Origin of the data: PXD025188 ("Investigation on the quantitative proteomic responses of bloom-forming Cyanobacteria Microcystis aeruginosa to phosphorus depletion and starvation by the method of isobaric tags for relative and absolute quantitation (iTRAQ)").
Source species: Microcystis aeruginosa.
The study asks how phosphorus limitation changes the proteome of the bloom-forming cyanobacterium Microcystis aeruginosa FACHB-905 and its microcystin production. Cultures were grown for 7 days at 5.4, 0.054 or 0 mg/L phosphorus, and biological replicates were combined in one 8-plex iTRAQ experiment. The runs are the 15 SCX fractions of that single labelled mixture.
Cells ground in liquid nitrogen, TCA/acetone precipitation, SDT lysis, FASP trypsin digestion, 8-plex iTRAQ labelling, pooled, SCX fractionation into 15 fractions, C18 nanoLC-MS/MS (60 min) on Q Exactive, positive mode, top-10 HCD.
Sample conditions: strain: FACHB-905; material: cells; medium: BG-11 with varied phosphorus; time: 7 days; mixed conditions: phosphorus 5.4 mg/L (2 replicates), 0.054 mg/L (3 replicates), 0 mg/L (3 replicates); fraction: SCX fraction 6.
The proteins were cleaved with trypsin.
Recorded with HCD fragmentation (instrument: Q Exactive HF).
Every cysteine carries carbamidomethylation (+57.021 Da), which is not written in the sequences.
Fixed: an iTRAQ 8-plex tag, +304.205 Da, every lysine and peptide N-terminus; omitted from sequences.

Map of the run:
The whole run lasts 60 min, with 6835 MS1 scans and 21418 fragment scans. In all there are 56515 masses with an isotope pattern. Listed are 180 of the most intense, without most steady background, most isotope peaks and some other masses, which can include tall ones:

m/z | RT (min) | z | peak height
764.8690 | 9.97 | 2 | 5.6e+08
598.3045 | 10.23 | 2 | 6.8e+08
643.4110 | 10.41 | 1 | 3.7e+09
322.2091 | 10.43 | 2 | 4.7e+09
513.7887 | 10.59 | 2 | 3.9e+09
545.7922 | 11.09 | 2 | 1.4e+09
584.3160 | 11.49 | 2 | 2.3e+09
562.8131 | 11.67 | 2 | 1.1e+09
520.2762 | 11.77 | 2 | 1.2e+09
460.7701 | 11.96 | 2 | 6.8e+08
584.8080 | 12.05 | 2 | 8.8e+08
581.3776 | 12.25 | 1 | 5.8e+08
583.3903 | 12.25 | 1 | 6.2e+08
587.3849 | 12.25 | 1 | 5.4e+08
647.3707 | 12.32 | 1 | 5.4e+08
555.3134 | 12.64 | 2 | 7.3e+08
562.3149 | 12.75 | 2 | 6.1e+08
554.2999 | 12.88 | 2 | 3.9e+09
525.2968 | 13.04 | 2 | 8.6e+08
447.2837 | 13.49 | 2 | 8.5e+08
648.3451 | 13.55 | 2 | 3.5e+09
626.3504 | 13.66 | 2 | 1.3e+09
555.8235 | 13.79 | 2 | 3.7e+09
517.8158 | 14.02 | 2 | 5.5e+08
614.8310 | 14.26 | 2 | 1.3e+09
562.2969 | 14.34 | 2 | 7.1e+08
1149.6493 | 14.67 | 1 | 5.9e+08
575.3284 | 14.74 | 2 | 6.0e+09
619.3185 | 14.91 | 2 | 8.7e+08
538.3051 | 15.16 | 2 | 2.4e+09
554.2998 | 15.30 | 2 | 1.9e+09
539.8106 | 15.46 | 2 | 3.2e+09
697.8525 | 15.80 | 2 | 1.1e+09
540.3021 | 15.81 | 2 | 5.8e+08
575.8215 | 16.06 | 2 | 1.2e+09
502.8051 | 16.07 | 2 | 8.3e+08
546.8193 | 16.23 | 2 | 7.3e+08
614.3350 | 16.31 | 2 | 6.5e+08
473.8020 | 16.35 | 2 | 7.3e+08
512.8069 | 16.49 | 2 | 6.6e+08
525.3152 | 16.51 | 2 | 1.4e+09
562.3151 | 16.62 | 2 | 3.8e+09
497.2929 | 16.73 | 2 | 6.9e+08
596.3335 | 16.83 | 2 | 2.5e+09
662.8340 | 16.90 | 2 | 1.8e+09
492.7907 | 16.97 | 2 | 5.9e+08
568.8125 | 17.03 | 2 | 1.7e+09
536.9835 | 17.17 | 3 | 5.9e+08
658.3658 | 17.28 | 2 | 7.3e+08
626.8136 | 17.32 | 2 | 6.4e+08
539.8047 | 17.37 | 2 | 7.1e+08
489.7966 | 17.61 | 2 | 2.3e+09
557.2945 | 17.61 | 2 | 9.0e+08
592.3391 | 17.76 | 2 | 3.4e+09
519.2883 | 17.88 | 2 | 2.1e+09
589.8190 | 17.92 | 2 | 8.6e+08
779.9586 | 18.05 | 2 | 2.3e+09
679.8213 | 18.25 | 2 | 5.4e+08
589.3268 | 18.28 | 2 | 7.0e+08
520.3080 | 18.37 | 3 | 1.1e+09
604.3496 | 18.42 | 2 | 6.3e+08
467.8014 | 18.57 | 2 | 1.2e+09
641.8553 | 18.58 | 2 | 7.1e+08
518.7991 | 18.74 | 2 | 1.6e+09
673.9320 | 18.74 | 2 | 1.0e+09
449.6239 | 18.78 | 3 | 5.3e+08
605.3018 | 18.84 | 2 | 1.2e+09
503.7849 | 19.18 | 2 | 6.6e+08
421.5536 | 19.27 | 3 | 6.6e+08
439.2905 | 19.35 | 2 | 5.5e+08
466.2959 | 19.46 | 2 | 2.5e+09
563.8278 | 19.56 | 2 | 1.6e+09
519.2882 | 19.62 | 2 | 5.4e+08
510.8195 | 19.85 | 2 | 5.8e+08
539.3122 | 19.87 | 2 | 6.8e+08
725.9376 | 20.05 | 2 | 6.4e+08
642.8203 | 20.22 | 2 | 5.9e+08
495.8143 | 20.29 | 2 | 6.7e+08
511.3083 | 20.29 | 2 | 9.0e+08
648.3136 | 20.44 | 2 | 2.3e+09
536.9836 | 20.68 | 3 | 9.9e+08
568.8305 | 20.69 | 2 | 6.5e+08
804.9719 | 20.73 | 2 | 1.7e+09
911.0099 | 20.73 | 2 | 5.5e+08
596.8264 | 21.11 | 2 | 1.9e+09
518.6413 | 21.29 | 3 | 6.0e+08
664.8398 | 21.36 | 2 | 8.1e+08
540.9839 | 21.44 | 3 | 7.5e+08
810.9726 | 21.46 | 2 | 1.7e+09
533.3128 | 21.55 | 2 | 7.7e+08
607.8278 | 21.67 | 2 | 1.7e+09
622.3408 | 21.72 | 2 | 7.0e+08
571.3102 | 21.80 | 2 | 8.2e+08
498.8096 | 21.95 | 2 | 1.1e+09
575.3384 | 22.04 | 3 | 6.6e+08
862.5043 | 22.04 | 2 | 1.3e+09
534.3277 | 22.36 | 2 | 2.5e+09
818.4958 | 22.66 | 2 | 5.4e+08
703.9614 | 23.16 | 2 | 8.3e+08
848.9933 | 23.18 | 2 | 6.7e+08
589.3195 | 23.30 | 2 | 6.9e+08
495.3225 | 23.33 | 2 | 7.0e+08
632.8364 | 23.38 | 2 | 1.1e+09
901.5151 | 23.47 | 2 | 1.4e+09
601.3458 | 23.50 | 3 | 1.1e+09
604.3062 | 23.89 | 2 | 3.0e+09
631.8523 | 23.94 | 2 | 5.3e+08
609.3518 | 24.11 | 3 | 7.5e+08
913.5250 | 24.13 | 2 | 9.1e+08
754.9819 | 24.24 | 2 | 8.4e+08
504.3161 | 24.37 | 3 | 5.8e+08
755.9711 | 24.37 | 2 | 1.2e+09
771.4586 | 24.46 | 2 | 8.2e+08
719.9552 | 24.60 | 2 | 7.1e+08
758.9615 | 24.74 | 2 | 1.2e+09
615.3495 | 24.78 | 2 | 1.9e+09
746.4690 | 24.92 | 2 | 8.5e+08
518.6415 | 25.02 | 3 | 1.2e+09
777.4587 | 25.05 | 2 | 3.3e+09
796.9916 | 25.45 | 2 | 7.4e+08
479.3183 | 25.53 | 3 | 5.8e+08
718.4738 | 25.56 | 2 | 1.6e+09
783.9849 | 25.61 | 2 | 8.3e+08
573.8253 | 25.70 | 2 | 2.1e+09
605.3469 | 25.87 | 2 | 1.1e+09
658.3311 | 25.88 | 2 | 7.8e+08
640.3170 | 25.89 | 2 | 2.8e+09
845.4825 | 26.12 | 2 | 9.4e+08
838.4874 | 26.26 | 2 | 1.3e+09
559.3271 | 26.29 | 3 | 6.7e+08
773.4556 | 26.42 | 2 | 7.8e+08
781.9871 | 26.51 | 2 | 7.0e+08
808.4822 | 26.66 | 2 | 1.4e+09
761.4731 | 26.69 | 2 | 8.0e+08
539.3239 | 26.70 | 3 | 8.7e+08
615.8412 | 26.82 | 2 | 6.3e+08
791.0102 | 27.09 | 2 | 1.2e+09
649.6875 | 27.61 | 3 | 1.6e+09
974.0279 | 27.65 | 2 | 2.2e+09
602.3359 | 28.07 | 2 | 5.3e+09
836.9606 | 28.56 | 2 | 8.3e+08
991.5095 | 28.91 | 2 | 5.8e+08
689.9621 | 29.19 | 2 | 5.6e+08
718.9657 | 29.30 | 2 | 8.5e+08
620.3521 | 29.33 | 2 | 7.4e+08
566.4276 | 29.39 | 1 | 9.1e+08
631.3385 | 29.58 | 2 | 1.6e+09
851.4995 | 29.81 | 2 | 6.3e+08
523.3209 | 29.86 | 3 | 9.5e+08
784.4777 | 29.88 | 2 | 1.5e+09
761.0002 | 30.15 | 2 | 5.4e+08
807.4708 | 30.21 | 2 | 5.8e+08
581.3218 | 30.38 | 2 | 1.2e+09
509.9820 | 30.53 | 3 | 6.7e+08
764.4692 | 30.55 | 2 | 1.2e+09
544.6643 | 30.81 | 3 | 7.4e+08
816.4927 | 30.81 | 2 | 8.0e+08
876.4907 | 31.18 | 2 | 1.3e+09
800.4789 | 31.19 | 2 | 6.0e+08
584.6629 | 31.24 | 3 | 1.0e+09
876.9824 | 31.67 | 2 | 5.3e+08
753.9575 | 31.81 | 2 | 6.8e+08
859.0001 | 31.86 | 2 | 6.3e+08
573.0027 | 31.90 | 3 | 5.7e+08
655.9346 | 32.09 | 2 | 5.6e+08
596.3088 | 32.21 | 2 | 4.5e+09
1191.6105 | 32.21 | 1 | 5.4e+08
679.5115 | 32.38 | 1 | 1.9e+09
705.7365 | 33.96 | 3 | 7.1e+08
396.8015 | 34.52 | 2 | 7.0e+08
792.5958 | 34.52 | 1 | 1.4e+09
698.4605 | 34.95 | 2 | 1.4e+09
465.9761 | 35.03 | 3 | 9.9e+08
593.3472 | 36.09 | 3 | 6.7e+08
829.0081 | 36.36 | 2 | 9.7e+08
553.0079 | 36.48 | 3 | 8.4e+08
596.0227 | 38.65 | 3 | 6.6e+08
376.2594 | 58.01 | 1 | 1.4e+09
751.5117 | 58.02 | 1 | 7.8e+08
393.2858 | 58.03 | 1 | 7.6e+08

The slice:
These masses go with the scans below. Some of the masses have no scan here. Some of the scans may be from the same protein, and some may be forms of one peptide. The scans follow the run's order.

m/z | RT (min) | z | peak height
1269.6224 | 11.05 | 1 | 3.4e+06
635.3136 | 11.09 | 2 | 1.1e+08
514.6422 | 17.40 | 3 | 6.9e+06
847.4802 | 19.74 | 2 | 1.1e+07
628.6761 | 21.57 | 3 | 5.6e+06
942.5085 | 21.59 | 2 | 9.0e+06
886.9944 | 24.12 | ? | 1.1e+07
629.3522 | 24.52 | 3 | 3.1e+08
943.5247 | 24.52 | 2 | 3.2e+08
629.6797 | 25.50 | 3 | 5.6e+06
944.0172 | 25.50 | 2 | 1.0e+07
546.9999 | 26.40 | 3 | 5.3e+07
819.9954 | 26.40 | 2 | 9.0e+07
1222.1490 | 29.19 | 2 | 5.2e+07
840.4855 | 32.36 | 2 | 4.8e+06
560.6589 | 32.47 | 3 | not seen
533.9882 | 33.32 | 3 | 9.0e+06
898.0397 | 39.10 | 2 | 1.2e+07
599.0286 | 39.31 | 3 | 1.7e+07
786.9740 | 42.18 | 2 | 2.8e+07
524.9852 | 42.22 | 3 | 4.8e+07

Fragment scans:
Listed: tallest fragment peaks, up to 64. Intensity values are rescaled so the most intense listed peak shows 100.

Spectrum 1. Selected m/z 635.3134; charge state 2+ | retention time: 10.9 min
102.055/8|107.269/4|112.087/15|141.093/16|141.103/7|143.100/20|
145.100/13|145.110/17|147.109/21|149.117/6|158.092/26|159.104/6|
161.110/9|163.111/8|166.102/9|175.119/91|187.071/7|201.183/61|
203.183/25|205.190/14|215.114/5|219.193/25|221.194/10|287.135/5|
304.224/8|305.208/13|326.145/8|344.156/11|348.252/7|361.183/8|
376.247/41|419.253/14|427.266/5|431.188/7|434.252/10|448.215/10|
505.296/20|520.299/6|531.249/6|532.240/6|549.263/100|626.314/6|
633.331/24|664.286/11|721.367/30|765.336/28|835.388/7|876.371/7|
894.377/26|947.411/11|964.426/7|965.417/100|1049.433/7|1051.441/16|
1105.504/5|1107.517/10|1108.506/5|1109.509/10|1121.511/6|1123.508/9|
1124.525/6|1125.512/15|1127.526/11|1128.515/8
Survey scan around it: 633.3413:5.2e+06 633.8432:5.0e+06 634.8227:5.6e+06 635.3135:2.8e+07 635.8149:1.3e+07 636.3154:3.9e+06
Shortlist:
* AETDTSGER, probability 0.99
Assigned peaks:
- 102.055: immonium E
- 112.087: immonium R-NH3
- 158.092: y1-NH3
- 175.119: y1
- 187.071: int(GE)
- 287.135: y2-NH3
- 344.156: y3-NH3
- 348.252: a1
- 361.183: y3
- 376.247: b1
- 431.188: y4-NH3
- 448.215: y4
- 505.296: b2
- 531.249: y5-H2O
- 532.240: y5-NH3
- 549.263: y5
- 626.314: precursor-H2O(2+)
- 664.286: y6
- 721.367: b4
- 765.336: y7
- 876.371: y8-H2O
- 894.377: y8

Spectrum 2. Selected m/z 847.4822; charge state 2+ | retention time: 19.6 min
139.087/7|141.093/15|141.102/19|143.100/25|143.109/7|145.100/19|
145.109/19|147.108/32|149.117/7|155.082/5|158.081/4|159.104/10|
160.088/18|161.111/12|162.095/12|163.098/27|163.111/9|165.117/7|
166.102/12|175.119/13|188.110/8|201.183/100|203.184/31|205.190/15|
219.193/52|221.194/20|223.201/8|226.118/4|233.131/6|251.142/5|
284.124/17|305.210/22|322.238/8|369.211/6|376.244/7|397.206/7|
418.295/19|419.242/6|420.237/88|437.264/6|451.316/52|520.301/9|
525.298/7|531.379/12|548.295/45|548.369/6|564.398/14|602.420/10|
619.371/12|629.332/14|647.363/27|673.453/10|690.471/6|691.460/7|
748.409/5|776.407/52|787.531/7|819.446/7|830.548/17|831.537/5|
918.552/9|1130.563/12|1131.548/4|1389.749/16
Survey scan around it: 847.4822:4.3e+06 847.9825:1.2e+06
Shortlist:
* DQVEAPGEIK, probability 0.99
Assigned peaks:
- 226.118: int(APG)
- 284.124: int(PGE)
- 305.210: cleaved tag
- 397.206: int(VEAP)
- 420.237: b1
- 451.316: y1
- 520.301: a2
- 548.295: b2
- 564.398: y2
- 619.371: a3
- 647.363: b3
- 748.409: a4
- 776.407: b4
- 918.552: y6
- 1130.563: b8

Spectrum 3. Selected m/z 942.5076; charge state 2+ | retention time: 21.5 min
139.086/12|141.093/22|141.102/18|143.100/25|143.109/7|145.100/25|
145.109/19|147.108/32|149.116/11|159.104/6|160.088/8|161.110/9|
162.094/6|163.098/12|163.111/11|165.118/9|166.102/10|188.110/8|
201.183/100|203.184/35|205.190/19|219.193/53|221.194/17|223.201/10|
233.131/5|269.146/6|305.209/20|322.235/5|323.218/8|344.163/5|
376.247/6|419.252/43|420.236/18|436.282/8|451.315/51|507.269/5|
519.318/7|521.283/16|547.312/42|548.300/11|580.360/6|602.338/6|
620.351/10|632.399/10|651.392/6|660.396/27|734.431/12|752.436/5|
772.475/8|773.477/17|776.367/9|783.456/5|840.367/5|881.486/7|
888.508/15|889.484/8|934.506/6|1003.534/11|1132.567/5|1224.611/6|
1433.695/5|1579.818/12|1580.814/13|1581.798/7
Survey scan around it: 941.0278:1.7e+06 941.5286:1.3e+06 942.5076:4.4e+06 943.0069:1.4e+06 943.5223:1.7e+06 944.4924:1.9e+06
Shortlist:
* NQIIDDETAEK, probability 0.99
Assigned peaks:
- 305.209: cleaved tag
- 419.252: b1
- 451.315: y1
- 519.318: a2
- 547.312: b2
- 580.360: y2
- 632.399: a3
- 651.392: y3
- 660.396: b3
- 734.431: y4-H2O
- 752.436: y4
- 773.477: b4
- 881.486: y5
- 888.508: b5
- 1003.534: b6
- 1132.567: b7
- 1224.611: y8
- 1433.695: b10

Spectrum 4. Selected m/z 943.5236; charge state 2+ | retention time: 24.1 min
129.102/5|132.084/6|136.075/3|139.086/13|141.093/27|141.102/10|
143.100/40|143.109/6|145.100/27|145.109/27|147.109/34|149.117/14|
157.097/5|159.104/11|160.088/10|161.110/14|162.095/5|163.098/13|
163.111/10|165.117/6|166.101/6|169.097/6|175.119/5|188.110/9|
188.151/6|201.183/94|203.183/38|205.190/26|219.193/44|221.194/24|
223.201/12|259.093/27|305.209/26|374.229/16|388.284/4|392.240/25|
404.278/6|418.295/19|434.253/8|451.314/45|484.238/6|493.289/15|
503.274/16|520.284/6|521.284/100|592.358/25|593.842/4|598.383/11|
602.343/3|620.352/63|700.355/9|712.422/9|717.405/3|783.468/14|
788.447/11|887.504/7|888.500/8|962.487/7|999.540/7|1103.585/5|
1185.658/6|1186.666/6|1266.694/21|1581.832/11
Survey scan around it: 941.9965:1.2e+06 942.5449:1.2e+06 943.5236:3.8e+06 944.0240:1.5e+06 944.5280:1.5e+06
Shortlist:
* SEVPAVTDANFK, probability 0.99
Assigned peaks:
- 305.209: cleaved tag
- 392.240: b1
- 451.314: y1
- 484.238: int(PAVTD)
- 493.289: a2
- 503.274: b2-H2O
- 521.284: b2
- 592.358: a3
- 598.383: y2
- 602.343: b3-H2O
- 620.352: b3
- 712.422: y3
- 717.405: b4
- 783.468: y4
- 788.447: b5
- 887.504: b6
- 888.500: b6 M+1
- 999.540: y6
- 1103.585: b8
- 1266.694: y9

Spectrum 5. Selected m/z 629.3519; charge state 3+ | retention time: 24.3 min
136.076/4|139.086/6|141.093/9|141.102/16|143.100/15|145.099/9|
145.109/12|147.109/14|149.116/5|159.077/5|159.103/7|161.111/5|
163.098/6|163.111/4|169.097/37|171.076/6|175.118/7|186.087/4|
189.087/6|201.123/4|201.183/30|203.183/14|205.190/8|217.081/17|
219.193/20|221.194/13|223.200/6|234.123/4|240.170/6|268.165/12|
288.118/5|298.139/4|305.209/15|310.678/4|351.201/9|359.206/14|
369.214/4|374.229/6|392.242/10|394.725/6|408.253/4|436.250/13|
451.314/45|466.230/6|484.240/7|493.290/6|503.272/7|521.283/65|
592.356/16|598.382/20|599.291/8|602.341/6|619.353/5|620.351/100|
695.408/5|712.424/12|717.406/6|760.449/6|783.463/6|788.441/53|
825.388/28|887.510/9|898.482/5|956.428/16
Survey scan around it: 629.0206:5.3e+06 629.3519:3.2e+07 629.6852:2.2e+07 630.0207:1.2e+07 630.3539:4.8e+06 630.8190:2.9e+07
Same neutral mass as scan 4, at another charge and at about the same time. Recurring here: scan 4's b3, b4, b5, b6, y1, y2, y3 and y4.
Shortlist:
* SEVPAVTDANFK, probability 0.99
Assigned peaks:
- 141.102: int(PA-CO)
- 169.097: int(PA)
- 186.087: int(AN)
- 189.087: int(TD-CO)
- 201.123: int(VT)
- 217.081: int(TD)
- 268.165: int(VPA)
- 288.118: int(TDA)
- 305.209: cleaved tag
- 392.242: b1
- 451.314: y1
- 484.240: int(PAVTD)
- 493.290: a2
- 503.272: b2-H2O
- 521.283: b2
- 592.356: a3
- 598.382: y2
- 602.341: b3-H2O
- 620.351: b3
- 712.424: y3
- 717.406: b4
- 760.449: a5
- 783.463: y4
- 788.441: b5
- 887.510: b6
- 898.482: y5

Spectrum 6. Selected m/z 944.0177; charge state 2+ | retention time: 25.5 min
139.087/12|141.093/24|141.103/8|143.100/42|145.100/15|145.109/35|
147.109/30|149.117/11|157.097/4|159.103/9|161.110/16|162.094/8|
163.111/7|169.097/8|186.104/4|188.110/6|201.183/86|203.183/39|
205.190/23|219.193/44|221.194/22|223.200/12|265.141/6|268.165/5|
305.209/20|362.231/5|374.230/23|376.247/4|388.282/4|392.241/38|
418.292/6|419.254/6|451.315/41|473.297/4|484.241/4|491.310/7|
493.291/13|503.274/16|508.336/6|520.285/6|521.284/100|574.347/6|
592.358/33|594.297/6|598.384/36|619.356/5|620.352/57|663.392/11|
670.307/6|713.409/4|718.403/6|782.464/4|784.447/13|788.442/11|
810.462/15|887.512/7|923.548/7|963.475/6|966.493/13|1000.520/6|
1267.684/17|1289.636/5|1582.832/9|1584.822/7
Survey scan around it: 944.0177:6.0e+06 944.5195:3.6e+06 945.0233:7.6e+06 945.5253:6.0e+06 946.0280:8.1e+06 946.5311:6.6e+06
Compared with scan 5, this peptide measures about 0.99 Da heavier. The peaks in common include that scan's b1, b2, b3, b5, b6, y1 and y2. Shifted by that mass: scan 5's y3 to 713.409, y4 to 784.447.
Shortlist:
* SEVPAVTDAN[Deamidated]FK, probability 0.99
Assigned peaks:
- 268.165: int(VPA)
- 305.209: cleaved tag
- 392.241: b1
- 451.315: y1
- 484.241: int(PAVTD)
- 493.291: a2
- 503.274: b2-H2O
- 521.284: b2
- 592.358: a3
- 598.384: y2
- 620.352: b3
- 713.409: y3
- 784.447: y4
- 788.442: b5
- 887.512: b6
- 1000.520: y6
- 1267.684: y9
- 1289.636: b10

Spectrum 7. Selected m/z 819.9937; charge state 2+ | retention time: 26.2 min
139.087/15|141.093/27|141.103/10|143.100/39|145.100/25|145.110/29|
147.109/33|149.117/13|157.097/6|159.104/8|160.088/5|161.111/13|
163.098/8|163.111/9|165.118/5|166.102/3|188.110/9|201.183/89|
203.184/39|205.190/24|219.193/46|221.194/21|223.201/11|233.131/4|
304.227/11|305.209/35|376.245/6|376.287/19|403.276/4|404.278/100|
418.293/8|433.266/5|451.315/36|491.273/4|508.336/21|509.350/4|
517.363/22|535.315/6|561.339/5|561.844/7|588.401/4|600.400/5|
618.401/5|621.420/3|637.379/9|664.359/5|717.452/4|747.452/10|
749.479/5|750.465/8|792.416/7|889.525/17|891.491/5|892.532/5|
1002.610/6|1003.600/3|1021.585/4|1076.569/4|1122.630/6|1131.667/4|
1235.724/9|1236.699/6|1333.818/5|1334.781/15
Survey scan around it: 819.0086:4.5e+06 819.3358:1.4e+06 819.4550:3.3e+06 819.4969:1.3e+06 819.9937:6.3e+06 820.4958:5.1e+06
Shortlist:
* VLTEAAIEGK, probability 0.99
Assigned peaks:
- 305.209: cleaved tag
- 376.287: a1
- 404.278: b1
- 451.315: y1
- 508.336: y2
- 517.363: b2
- 600.400: b3-H2O
- 618.401: b3
- 637.379: y3
- 747.452: b4
- 750.465: y4
- 889.525: b6
- 892.532: y6
- 1002.610: b7
- 1021.585: y7
- 1122.630: y8
- 1131.667: b8
- 1235.724: y9

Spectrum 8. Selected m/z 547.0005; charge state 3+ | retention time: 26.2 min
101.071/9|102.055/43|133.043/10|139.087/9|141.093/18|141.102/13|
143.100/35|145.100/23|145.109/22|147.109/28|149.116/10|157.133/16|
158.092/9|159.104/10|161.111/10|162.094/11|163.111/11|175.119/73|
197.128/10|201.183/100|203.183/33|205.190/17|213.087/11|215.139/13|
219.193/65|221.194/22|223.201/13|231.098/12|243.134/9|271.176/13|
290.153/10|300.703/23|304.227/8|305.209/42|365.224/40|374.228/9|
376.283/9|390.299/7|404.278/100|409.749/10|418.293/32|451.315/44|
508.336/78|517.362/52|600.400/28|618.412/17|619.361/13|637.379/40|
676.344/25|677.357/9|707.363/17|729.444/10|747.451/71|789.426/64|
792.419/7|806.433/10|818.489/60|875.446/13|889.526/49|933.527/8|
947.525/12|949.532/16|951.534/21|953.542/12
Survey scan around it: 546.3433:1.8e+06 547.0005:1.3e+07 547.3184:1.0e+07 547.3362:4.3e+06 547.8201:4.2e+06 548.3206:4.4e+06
The same neutral mass as scan 7, in a different charge state and at about the same time. Recurring here: that scan's b1, b2, b3, b4, b6, y1, y2 and y3.
Shortlist:
* VLTEAAIEGK, probability 0.99
Assigned peaks:
- 102.055: immonium E
- 305.209: cleaved tag
- 376.283: a1
- 404.278: b1
- 451.315: y1
- 508.336: y2
- 517.362: b2
- 600.400: b3-H2O
- 618.412: b3
- 637.379: y3
- 729.444: b4-H2O
- 747.451: b4
- 818.489: b5
- 889.526: b6

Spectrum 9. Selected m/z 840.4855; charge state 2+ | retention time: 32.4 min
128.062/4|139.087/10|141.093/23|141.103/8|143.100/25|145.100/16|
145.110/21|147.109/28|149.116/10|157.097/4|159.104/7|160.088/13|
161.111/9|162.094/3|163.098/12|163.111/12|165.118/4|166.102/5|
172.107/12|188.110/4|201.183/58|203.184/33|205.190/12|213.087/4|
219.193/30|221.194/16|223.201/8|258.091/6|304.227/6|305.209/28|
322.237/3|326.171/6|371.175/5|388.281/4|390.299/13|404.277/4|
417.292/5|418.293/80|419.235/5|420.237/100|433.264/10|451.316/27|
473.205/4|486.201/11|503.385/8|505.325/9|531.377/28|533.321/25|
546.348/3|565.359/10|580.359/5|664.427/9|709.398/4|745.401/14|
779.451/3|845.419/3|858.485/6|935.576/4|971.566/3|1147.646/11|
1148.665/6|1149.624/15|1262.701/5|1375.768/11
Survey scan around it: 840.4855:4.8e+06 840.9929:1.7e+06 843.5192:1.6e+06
Shortlist:
* DIPDILEEK, probability 0.99
Assigned peaks:
- 305.209: cleaved tag
- 326.171: int(IPD)
- 420.237: b1
- 451.316: y1
- 505.325: a2
- 533.321: b2
- 580.359: y2
- 709.398: y3
- 745.401: b4
- 858.485: b5
- 935.576: y5
- 971.566: b6
- 1147.646: y7

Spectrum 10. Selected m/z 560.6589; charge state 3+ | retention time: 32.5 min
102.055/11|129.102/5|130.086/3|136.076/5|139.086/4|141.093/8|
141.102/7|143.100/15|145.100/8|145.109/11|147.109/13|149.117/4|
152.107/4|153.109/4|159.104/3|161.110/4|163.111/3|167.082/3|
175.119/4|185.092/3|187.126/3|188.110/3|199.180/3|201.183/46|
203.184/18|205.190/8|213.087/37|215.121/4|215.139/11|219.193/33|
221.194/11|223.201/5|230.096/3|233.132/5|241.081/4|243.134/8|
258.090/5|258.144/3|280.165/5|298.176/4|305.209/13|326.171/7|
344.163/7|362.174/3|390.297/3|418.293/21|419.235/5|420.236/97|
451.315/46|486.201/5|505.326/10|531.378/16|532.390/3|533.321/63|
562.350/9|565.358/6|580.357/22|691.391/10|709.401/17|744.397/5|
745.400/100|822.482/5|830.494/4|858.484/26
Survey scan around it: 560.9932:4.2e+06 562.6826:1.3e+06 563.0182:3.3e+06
The same neutral mass as scan 9, in a different charge state and at about the same time. The peaks in common include scan 9's b1, b2, b4, b5, y1, y2 and y3.
Shortlist:
* DIPDILEEK, probability 0.99
Assigned peaks:
- 102.055: immonium E
- 185.092: int(PD-CO)
- 213.087: int(PD)
- 215.139: int(LE-CO)
- 243.134: int(LE)
- 305.209: cleaved tag
- 326.171: int(IPD)
- 420.236: b1
- 451.315: y1
- 505.326: a2
- 533.321: b2
- 562.350: y2-H2O
- 580.357: y2
- 691.391: y3-H2O
- 709.401: y3
- 745.400: b4
- 822.482: y4
- 858.484: b5

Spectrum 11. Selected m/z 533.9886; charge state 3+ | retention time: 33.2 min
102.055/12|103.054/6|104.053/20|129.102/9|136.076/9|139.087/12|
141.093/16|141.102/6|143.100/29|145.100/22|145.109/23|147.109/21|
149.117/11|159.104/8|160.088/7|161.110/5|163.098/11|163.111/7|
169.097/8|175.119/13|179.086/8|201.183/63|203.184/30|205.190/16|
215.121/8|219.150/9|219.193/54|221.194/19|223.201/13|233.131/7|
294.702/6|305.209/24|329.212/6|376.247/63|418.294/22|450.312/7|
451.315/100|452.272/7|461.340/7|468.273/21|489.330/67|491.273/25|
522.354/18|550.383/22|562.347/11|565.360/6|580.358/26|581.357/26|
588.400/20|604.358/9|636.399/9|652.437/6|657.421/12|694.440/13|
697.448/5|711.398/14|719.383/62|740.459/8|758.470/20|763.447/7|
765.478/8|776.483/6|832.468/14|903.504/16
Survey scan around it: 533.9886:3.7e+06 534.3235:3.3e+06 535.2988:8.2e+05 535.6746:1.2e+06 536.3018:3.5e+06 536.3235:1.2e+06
Shortlist:
* AIVSTLMEK, probability 0.95
Assigned peaks:
- 102.055: immonium E
- 104.053: immonium M
- 305.209: cleaved tag
- 376.247: b1
- 451.315: y1
- 461.340: a2
- 489.330: b2
- 562.347: y2-H2O
- 580.358: y2
- 588.400: b3
- 657.421: b4-H2O
- 711.398: y3
- 758.470: b5-H2O
- 776.483: b5

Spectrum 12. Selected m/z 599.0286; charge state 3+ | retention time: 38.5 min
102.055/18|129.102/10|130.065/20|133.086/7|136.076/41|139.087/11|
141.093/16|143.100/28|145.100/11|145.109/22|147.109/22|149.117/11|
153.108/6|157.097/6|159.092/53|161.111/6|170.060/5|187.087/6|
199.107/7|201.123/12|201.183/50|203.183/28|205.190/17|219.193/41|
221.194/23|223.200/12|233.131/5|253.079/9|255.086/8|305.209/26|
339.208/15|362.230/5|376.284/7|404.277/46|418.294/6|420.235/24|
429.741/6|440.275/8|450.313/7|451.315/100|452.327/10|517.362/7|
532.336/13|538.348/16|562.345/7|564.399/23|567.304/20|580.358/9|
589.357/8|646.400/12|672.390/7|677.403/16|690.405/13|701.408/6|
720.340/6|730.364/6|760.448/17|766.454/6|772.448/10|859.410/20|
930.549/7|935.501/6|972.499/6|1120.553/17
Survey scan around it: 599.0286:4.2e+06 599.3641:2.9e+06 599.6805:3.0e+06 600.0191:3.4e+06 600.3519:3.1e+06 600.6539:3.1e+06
Shortlist:
* VLENLGVDLSK, probability 0.99
Assigned peaks:
- 102.055: immonium E
- 305.209: cleaved tag
- 376.284: a1
- 404.277: b1
- 451.315: y1
- 517.362: b2
- 538.348: y2
- 646.400: b3
- 760.448: b4
- 766.454: y4
- 930.549: b6

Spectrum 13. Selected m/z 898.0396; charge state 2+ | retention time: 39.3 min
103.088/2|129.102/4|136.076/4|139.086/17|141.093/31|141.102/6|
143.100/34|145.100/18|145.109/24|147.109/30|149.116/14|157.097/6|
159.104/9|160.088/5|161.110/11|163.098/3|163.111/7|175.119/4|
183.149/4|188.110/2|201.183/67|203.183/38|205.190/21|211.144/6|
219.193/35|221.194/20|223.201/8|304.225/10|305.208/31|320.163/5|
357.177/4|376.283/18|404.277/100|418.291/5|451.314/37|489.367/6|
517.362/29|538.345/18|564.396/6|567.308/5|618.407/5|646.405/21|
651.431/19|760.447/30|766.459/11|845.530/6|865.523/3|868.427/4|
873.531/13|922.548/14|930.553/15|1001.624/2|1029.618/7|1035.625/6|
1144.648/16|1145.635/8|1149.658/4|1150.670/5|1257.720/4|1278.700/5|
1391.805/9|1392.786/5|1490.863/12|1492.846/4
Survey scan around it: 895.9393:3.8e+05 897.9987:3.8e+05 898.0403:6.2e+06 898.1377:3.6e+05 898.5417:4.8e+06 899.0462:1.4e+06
Same neutral mass as scan 12, in a different charge state. The peaks in common include scan 12's b1, b2, b3, b4, b6, y1, y2 and y4.
Shortlist:
* VLENLGVDLSK, probability 0.99
Assigned peaks:
- 129.102: int(GV-CO)
- 157.097: int(GV)
- 305.208: cleaved tag
- 357.177: int(LEN)
- 376.283: a1
- 404.277: b1
- 451.314: y1
- 489.367: a2
- 517.362: b2
- 538.345: y2
- 618.407: a3
- 646.405: b3
- 651.431: y3
- 760.447: b4
- 766.459: y4
- 845.530: a5
- 865.523: y5
- 873.531: b5
- 922.548: y6
- 930.553: b6
- 1001.624: a7
- 1029.618: b7
- 1035.625: y7
- 1144.648: b8
- 1149.658: y8
- 1150.670: y8 M+1
- 1257.720: b9
- 1278.700: y9
- 1391.805: y10

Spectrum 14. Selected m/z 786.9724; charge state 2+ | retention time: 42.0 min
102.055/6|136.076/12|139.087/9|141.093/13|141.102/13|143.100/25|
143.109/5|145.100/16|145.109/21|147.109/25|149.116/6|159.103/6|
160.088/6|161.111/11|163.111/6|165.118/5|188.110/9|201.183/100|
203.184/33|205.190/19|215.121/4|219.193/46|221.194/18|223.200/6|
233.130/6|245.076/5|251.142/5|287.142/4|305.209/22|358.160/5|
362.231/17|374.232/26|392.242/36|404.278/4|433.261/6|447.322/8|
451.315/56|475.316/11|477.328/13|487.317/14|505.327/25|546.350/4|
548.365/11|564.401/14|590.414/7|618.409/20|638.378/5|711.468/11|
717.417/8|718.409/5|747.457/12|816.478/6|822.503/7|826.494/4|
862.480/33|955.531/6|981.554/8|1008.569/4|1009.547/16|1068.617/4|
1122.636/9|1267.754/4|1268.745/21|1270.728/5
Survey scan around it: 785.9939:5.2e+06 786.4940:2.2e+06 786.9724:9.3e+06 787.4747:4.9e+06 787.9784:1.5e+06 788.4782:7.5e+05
Shortlist:
* SLLEDFLK, probability 0.99
Assigned peaks:
- 102.055: immonium E
- 305.209: cleaved tag
- 358.160: int(LED)
- 392.242: b1
- 451.315: y1
- 477.328: a2
- 487.317: b2-H2O
- 505.327: b2
- 564.401: y2
- 590.414: a3
- 618.409: b3
- 711.468: y3
- 747.457: b4
- 826.494: y4
- 862.480: b5
- 955.531: y5
- 981.554: a6
- 1009.547: b6
- 1068.617: y6
- 1122.636: b7

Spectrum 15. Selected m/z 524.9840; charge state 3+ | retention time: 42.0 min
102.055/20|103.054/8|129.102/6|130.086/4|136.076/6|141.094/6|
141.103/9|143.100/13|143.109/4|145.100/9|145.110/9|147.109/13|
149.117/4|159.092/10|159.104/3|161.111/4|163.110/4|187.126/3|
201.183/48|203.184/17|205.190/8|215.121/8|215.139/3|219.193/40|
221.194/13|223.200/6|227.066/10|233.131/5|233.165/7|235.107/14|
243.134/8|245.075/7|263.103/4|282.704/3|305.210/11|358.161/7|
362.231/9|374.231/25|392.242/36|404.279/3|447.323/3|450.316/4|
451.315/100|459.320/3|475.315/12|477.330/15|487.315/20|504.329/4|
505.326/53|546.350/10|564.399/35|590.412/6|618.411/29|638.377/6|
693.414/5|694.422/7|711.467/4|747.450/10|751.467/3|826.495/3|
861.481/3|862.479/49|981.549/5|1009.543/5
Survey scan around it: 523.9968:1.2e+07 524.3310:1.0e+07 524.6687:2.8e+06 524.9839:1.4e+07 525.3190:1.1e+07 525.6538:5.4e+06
Same neutral mass as scan 14, in a different charge state and at about the same time. Shared peaks include that scan's b3, b4, b5, b6, y1, y2, y3 and y4.
Shortlist:
* SLLEDFLK, probability 0.99
Assigned peaks:
- 102.055: immonium E
- 215.139: int(LE-CO)
- 227.066: int(ED-H2O)
- 235.107: int(DF-CO)
- 243.134: int(LE)
- 245.075: int(ED)
- 263.103: int(DF)
- 282.704: y2(2+)
- 305.210: cleaved tag
- 358.161: int(LED)
- 392.242: b1
- 451.315: y1
- 477.330: a2
- 487.315: b2-H2O
- 505.326: b2
- 564.399: y2
- 590.412: a3
- 618.411: b3
- 711.467: y3
- 747.450: b4
- 826.495: y4
- 862.479: b5
- 981.549: a6
- 1009.543: b6

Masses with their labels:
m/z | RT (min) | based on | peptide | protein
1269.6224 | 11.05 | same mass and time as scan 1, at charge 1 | AETDTSGER | thrS
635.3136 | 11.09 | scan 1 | AETDTSGER | thrS
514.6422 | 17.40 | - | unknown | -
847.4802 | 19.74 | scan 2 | DQVEAPGEIK | rpoC2
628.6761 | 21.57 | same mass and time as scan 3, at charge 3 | NQIIDDETAEK | rpoC2
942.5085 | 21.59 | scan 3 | NQIIDDETAEK | rpoC2
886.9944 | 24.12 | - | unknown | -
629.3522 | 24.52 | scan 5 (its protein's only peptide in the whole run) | SEVPAVTDANFK | trxA (rests on one peptide)
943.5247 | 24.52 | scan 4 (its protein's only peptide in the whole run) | SEVPAVTDANFK | trxA (rests on one peptide)
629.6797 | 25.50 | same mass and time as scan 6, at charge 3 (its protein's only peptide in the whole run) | SEVPAVTDAN[Deamidated]FK | trxA (rests on one peptide)
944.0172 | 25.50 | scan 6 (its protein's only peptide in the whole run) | SEVPAVTDAN[Deamidated]FK | trxA (rests on one peptide)
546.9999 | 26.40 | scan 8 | VLTEAAIEGK | rpoC2
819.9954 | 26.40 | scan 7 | VLTEAAIEGK | rpoC2
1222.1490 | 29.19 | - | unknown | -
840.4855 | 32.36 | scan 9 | DIPDILEEK | ATP-dependent Clp protease ATPase subunit (B0JJ69)
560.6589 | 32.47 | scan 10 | DIPDILEEK | ATP-dependent Clp protease ATPase subunit (B0JJ69)
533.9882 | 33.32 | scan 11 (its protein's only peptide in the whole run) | AIVSTLMEK | nadB (rests on one peptide)
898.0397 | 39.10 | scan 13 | VLENLGVDLSK | ATP-dependent Clp protease ATPase subunit (B0JJ69)
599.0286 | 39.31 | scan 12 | VLENLGVDLSK | ATP-dependent Clp protease ATPase subunit (B0JJ69)
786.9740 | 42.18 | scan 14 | SLLEDFLK | thrS
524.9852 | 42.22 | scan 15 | SLLEDFLK | thrS

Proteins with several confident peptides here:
- Scans 1, 14 and 15: 2 peptides of Threonine--tRNA ligase (thrS, B0JLE1). These scans cover residues 226-233 and 530-538 of its 599 residues.
- Scans 2, 3, 7 and 8: 3 peptides of DNA-directed RNA polymerase subunit beta' (rpoC2, B0JGK8). These scans cover residues 258-268, 373-382 and 1190-1199 of its 1334 residues.
- Scans 9, 10, 12 and 13: 2 peptides of ATP-dependent Clp protease ATPase subunit (MAE_59550, B0JJ69). These scans cover residues 123-133 and 229-237 of its 821 residues.